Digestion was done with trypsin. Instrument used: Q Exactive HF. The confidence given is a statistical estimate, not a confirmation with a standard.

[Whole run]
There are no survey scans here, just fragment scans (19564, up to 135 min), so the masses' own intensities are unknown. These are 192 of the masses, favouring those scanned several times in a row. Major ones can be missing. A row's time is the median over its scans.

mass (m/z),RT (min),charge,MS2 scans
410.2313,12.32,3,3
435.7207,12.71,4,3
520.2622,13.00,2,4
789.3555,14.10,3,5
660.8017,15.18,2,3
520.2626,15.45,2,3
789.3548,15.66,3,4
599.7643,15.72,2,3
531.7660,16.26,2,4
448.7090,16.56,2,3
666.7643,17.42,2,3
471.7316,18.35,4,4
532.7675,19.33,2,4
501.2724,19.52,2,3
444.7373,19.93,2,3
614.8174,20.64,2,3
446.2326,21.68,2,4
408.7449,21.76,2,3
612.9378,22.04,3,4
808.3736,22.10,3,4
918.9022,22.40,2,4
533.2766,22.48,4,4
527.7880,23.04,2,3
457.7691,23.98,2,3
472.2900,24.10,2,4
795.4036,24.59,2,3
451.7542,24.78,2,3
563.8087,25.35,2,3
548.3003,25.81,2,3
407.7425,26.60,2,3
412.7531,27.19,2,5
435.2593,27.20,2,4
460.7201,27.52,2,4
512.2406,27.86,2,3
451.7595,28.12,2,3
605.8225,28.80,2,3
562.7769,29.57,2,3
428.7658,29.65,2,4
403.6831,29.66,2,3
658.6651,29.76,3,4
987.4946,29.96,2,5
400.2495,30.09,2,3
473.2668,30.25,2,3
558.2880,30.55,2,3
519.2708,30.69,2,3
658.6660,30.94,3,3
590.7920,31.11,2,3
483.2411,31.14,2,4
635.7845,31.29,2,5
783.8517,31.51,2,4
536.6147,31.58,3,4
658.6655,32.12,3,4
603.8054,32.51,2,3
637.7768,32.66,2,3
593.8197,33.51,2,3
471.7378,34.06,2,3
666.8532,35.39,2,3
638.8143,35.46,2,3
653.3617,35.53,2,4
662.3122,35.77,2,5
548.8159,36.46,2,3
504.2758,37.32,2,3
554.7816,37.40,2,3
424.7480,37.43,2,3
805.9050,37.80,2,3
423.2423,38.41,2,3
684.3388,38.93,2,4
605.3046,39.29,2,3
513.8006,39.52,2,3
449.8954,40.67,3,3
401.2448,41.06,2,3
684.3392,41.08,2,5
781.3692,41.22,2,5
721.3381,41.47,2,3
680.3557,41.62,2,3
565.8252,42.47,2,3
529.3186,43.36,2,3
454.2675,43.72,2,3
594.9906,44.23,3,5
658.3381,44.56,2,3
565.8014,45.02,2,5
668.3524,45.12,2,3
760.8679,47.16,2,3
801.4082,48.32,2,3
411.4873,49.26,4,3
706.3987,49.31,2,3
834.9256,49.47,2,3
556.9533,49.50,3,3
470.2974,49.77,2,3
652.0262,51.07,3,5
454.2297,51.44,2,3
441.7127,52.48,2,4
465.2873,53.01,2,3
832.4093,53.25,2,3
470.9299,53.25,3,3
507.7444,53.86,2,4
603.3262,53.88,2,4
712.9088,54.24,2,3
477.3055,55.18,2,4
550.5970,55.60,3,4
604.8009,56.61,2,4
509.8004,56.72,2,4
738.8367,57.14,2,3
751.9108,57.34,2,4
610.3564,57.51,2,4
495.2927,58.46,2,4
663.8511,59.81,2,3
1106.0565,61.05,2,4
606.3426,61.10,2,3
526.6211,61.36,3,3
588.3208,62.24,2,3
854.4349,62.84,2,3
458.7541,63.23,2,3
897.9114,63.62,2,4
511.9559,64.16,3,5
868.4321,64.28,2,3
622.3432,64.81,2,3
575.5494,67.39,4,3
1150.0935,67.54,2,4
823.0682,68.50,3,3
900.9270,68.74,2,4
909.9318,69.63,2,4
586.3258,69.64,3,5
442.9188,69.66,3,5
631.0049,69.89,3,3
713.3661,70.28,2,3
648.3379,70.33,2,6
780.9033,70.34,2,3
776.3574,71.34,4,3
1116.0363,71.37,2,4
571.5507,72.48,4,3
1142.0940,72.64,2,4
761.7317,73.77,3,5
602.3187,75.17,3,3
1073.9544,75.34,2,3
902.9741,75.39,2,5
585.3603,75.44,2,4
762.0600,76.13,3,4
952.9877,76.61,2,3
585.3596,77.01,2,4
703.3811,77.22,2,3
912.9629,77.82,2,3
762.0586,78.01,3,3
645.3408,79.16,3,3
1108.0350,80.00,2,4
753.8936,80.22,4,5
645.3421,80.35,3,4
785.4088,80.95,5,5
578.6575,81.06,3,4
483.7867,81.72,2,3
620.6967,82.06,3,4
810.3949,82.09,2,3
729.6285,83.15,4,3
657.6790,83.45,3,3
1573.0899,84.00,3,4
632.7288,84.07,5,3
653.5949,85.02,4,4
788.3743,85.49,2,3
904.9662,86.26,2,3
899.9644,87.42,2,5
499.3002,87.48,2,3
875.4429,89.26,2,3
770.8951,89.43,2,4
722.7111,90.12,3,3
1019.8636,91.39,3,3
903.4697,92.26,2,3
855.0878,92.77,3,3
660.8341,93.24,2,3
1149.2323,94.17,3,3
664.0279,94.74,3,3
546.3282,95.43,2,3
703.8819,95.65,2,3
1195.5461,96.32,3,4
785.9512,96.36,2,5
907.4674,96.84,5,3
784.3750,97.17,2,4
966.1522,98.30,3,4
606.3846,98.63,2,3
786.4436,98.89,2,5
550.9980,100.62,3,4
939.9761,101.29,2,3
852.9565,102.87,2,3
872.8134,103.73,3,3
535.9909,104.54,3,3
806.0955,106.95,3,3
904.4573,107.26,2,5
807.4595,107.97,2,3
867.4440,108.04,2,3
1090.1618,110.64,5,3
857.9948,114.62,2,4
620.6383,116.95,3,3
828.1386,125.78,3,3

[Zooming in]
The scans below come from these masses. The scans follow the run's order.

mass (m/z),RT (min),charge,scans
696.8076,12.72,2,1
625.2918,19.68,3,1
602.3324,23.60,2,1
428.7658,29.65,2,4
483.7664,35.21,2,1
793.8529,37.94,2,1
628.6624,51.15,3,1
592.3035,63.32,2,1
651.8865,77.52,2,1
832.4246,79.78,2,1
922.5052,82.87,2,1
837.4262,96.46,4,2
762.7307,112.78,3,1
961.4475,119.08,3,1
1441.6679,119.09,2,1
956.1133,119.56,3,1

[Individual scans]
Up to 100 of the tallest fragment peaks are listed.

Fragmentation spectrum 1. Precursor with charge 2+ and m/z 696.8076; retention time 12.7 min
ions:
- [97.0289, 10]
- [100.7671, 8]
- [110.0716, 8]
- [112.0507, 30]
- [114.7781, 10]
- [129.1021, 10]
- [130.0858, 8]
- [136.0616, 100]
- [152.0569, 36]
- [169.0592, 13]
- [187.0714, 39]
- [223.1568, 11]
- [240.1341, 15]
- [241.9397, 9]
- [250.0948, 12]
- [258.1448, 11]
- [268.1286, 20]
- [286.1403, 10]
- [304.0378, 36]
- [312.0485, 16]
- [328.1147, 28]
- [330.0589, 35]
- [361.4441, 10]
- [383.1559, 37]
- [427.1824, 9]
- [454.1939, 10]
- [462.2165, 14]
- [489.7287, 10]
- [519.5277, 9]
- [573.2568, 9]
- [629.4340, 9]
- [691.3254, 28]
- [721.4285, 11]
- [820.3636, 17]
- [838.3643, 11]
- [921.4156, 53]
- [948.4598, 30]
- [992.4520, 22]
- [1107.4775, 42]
Marked peaks:
y1-H2O: 129.1021
y1-NH3: 130.0858
b2-H2O: 169.0592
b2: 187.0714
a3: 258.1448
b3-H2O: 268.1286
b3: 286.1403
b4-H2O: 383.1559
b5-H2O: 454.1939
y4: 462.2165
b6: 573.2568
y6: 691.3254
y7: 820.3636
y8: 921.4156
y9: 992.4520
y10: 1107.4775
Candidates, best first:
- EGVDATETQDAEK, probability 0.99

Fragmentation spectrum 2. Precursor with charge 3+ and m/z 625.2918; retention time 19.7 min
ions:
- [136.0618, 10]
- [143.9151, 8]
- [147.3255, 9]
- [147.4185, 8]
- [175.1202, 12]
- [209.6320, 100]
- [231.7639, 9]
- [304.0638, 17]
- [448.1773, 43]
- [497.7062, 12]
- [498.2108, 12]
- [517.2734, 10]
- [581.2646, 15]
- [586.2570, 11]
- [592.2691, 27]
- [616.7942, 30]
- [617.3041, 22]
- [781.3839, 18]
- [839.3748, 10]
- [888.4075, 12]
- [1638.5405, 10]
Marked peaks:
y1: 175.1202
b9 2+: 497.7062
b9 2+ isotope: 498.2108
y5-CH4SO: 517.2734
y5: 581.2646
y16 3+: 592.2691
y7: 781.3839
y15 2+: 839.3748
Candidates, best first:
- VPEDETAHDVTVTM[Oxidation]SAR, probability 0.90

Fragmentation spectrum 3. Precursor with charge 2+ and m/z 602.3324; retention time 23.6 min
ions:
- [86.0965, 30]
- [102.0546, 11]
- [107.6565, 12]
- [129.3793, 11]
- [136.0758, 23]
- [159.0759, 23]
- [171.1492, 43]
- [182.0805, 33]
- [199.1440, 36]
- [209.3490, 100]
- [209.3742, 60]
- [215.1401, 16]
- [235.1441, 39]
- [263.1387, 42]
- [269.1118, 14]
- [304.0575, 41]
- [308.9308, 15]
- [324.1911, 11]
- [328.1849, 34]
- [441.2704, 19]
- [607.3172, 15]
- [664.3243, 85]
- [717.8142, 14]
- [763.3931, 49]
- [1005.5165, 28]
Marked peaks:
imm L/I: 86.0965
imm E: 102.0546
internal SA: 159.0759
a2: 171.1492
b2: 199.1440
b3: 328.1849
b4: 441.2704
y8: 664.3243
y9: 763.3931
y11: 1005.5165
Candidates, best first:
- VVELVGGGSASTK, probability 0.90

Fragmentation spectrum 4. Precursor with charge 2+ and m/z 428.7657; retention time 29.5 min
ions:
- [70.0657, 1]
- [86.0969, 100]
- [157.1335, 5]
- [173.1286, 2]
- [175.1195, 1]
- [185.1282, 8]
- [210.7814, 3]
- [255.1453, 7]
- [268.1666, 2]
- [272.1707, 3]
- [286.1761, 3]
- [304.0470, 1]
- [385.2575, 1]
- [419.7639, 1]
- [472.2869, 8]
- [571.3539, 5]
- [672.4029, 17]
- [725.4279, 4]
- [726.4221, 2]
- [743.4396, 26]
Marked peaks:
imm P: 70.0657
imm L/I: 86.0969
internal LA-CO: 157.1335
a2: 173.1286
y1: 175.1195
internal LA: 185.1282
y2-NH3: 255.1453
y2: 272.1707
y3: 385.2575
parent-H2O 2+: 419.7639
y4: 472.2869
y7-H2O: 725.4279
y7-NH3: 726.4221
y7: 743.4396
Candidates, best first:
- LSLASLPR, probability 0.85

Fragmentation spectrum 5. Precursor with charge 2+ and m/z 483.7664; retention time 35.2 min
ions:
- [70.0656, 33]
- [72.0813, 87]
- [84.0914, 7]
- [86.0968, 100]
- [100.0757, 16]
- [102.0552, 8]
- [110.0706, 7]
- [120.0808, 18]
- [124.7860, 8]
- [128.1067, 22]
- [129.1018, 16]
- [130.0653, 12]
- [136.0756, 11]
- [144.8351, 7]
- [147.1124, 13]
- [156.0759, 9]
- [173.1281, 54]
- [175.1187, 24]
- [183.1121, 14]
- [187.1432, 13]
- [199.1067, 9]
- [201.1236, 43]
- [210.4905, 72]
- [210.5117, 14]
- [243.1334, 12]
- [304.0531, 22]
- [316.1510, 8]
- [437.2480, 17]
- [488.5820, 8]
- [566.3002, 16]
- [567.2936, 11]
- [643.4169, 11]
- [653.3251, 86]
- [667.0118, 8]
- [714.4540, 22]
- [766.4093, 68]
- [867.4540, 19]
Marked peaks:
imm V: 72.0813
imm L/I: 86.0968
imm E: 102.0552
imm Y: 136.0756
a2: 173.1281
y1: 175.1187
b2-H2O: 183.1121
b2: 201.1236
internal SEV: 316.1510
y3: 437.2480
y5: 653.3251
y6: 766.4093
y7: 867.4540
Candidates, best first:
- VTLSEVYR, probability 0.99

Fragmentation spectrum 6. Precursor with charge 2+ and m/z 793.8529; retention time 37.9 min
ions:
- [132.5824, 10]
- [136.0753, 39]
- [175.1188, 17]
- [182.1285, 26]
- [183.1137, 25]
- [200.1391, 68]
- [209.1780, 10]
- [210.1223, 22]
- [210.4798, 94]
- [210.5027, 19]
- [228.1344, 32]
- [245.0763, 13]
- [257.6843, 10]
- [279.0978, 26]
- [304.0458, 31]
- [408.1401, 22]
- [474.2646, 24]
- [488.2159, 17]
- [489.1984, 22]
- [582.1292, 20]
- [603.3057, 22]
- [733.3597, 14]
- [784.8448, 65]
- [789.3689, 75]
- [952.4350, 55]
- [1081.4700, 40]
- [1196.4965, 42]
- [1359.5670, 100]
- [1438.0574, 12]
Marked peaks:
imm Y: 136.0753
y1: 175.1188
a2: 200.1391
b2-H2O: 210.1223
b2: 228.1344
internal DE: 245.0763
internal YD: 279.0978
internal YDE: 408.1401
y4: 474.2646
b4-H2O: 488.2159
b4-NH3: 489.1984
y5: 603.3057
parent-H2O 2+: 784.8448
y7: 789.3689
y8: 952.4350
y9: 1081.4700
y10: 1196.4965
y11: 1359.5670
Candidates, best first:
- QVYDEYGEEGLER, probability 0.99

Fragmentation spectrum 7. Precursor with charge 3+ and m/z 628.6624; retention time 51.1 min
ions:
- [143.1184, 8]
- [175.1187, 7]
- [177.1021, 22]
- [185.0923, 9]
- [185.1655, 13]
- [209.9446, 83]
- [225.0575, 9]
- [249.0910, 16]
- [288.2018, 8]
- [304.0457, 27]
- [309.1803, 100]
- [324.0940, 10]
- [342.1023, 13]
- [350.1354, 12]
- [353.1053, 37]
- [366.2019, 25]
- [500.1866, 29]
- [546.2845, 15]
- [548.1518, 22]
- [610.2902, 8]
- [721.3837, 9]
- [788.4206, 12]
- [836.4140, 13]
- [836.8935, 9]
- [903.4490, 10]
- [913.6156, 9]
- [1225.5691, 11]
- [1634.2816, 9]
Marked peaks:
y1: 175.1187
a2: 185.1655
y2: 288.2018
y4: 546.2845
y6: 788.4206
y14 2+: 836.4140
y7: 903.4490
Candidates, best first:
- LVDRPGLTEDEIEEIR, probability 0.90

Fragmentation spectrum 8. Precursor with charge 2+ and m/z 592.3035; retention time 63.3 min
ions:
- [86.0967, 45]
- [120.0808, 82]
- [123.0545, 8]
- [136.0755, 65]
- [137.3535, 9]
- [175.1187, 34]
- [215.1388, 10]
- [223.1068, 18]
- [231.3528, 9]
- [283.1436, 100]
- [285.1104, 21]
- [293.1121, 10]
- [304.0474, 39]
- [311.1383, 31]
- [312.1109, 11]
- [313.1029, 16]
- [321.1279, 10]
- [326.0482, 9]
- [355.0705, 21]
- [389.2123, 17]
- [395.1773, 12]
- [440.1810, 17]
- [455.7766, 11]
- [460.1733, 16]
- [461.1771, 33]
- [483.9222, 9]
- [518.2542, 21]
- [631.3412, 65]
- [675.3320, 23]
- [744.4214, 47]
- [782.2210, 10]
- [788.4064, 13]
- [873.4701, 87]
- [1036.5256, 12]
Marked peaks:
imm L/I: 86.0967
imm F: 120.0808
imm Y: 136.0755
y1: 175.1187
a2: 283.1436
internal YE: 293.1121
b2: 311.1383
y3: 389.2123
b3: 440.1810
y4: 518.2542
y5: 631.3412
y6: 744.4214
y7: 873.4701
y8: 1036.5256
Candidates, best first:
- FYEILEVDR, probability 0.99

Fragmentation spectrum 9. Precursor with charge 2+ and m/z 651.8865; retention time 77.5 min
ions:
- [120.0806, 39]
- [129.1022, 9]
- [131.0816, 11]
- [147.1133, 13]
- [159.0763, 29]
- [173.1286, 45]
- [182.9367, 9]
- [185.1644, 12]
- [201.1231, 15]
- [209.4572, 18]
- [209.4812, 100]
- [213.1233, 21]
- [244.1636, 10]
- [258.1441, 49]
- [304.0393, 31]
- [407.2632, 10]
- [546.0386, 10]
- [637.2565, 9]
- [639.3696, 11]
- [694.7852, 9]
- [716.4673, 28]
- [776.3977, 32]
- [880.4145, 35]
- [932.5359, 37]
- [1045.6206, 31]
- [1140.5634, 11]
Marked peaks:
imm F: 120.0806
y1-H2O: 129.1022
a2: 131.0816
y1: 147.1133
b2: 159.0763
b3: 258.1441
y3: 407.2632
y6: 716.4673
y8: 932.5359
y9: 1045.6206
Candidates, best first:
- SAVLSEPVLFLK, probability 0.90

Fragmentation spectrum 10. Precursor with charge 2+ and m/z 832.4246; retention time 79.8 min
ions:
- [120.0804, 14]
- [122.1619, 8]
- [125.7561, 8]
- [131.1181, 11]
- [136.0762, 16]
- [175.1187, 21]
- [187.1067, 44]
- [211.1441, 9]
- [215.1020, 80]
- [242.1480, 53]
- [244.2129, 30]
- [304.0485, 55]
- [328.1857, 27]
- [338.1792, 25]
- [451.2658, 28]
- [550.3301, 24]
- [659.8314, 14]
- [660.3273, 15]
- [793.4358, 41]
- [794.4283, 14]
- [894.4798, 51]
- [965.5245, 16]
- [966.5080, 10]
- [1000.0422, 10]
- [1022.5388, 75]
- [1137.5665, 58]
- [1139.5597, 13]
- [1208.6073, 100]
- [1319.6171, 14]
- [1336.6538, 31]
Marked peaks:
imm Y: 136.0762
y1: 175.1187
a2: 187.1067
b2: 215.1020
internal LQ: 242.1480
b3: 328.1857
y2: 338.1792
y3: 451.2658
y4: 550.3301
y12-H2O 2+: 659.8314
y12-NH3 2+: 660.3273
y6: 793.4358
y7: 894.4798
y8: 965.5245
y9: 1022.5388
y10: 1137.5665
y11: 1208.6073
y12: 1336.6538
Candidates, best first:
- DVLQADGATGWVLYR, probability 0.99

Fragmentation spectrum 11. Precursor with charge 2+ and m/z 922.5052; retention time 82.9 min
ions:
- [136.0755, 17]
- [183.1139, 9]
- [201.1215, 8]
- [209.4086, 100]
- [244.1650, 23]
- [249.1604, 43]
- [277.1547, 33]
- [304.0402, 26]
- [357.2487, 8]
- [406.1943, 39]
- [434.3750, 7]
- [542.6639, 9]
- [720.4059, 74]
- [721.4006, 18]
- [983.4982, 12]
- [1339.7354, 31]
Marked peaks:
imm Y: 136.0755
internal TV-H2O: 183.1139
internal TV: 201.1215
y2: 244.1650
a2: 249.1604
b2: 277.1547
y3: 357.2487
b3: 406.1943
y12: 1339.7354
Candidates, best first:
- YIEVPTVELNDTIIPK, probability 0.90

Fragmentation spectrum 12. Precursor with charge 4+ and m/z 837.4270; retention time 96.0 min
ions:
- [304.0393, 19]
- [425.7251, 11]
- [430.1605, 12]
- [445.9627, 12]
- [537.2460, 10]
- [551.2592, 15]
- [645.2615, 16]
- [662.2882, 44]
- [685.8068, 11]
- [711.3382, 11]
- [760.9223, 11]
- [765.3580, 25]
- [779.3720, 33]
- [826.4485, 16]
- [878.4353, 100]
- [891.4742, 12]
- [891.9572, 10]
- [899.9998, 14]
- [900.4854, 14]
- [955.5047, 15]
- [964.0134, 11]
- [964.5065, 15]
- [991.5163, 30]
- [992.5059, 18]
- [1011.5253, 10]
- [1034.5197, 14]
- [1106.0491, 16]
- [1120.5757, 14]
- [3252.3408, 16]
Marked peaks: none
Candidates, best first: no reliable match

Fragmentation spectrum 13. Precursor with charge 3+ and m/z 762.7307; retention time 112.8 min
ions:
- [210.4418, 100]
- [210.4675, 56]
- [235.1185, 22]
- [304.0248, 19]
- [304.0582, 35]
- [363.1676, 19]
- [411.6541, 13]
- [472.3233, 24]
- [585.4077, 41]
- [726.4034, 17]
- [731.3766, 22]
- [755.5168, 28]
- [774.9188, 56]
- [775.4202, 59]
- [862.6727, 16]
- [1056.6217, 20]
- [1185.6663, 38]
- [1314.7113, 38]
Marked peaks:
internal PH: 235.1185
b4: 363.1676
y4: 472.3233
y5: 585.4077
y13 2+: 726.4034
y7: 755.5168
y14 2+: 774.9188
y14 2+ isotope: 775.4202
y10: 1056.6217
y11: 1185.6663
y12: 1314.7113
Candidates, best first:
- ASFGLFDPHEEATEAVLALLR, probability 0.90

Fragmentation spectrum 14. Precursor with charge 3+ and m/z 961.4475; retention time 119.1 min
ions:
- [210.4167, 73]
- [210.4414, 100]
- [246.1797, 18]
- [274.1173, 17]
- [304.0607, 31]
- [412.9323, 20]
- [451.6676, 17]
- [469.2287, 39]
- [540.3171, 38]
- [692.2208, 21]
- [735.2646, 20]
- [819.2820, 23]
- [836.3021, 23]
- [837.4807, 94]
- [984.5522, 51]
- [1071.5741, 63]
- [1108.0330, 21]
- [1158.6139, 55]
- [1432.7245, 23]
Marked peaks:
y2: 246.1797
internal SW: 274.1173
internal PLEE: 469.2287
y4: 540.3171
b7: 735.2646
b8-NH3: 819.2820
b8: 836.3021
y7: 837.4807
y8: 984.5522
y9: 1071.5741
y10: 1158.6139
Candidates, best first:
- M[Oxidation]DGTANETPLEEFSWSSFPSIFFVK, probability 0.90

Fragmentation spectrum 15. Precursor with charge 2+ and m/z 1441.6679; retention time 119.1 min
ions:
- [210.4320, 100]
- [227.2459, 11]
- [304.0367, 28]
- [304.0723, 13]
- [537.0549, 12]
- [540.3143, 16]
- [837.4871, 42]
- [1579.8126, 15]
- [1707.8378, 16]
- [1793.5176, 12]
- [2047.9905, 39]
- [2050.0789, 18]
Marked peaks:
y4: 540.3143
y7: 837.4871
y14: 1707.8378
Candidates, best first:
- M[Oxidation]DGTANETPLEEFSWSSFPSIFFVK, probability 0.60

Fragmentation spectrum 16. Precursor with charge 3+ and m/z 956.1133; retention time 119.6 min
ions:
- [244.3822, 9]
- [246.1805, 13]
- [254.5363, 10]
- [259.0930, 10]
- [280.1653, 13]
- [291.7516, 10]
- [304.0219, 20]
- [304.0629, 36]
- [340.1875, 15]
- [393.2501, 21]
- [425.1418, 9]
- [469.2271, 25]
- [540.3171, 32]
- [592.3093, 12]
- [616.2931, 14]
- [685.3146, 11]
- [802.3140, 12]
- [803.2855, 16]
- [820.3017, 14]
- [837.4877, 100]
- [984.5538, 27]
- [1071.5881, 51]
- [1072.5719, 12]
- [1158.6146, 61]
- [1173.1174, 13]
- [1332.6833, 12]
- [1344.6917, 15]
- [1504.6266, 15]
Relative to scan 14, this peptide measures about 16.00 Da lighter. Recurring here: that scan's y2, y4, y7, y8, y9 and y10. Moved by the same mass: scan 14's b8 to 820.3017.
Marked peaks:
y2: 246.1805
internal EE: 259.0930
internal PLE: 340.1875
y3: 393.2501
internal PLEE: 469.2271
y4: 540.3171
internal PSIFF: 592.3093
internal PLEEF: 616.2931
b8-H2O: 802.3140
b8-NH3: 803.2855
b8: 820.3017
y7: 837.4877
y8: 984.5538
y9: 1071.5881
y10: 1158.6146
y11: 1344.6917
b14-H2O: 1504.6266
Candidates, best first:
- MDGTANETPLEEFSWSSFPSIFFVK, probability 0.90

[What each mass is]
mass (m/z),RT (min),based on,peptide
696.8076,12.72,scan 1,EGVDATETQDAEK
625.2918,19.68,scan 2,VPEDETAHDVTVTM[Oxidation]SAR
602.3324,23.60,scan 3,VVELVGGGSASTK
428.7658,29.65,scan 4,LSLASLPR
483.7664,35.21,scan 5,VTLSEVYR
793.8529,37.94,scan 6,QVYDEYGEEGLER
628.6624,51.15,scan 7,LVDRPGLTEDEIEEIR
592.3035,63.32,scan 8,FYEILEVDR
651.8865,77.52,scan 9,SAVLSEPVLFLK
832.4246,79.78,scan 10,DVLQADGATGWVLYR
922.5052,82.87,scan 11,YIEVPTVELNDTIIPK
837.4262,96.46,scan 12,unlabelled
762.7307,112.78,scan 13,ASFGLFDPHEEATEAVLALLR
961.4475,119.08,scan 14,M[Oxidation]DGTANETPLEEFSWSSFPSIFFVK
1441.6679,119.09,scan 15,M[Oxidation]DGTANETPLEEFSWSSFPSIFFVK (uncertain)
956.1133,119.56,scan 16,MDGTANETPLEEFSWSSFPSIFFVK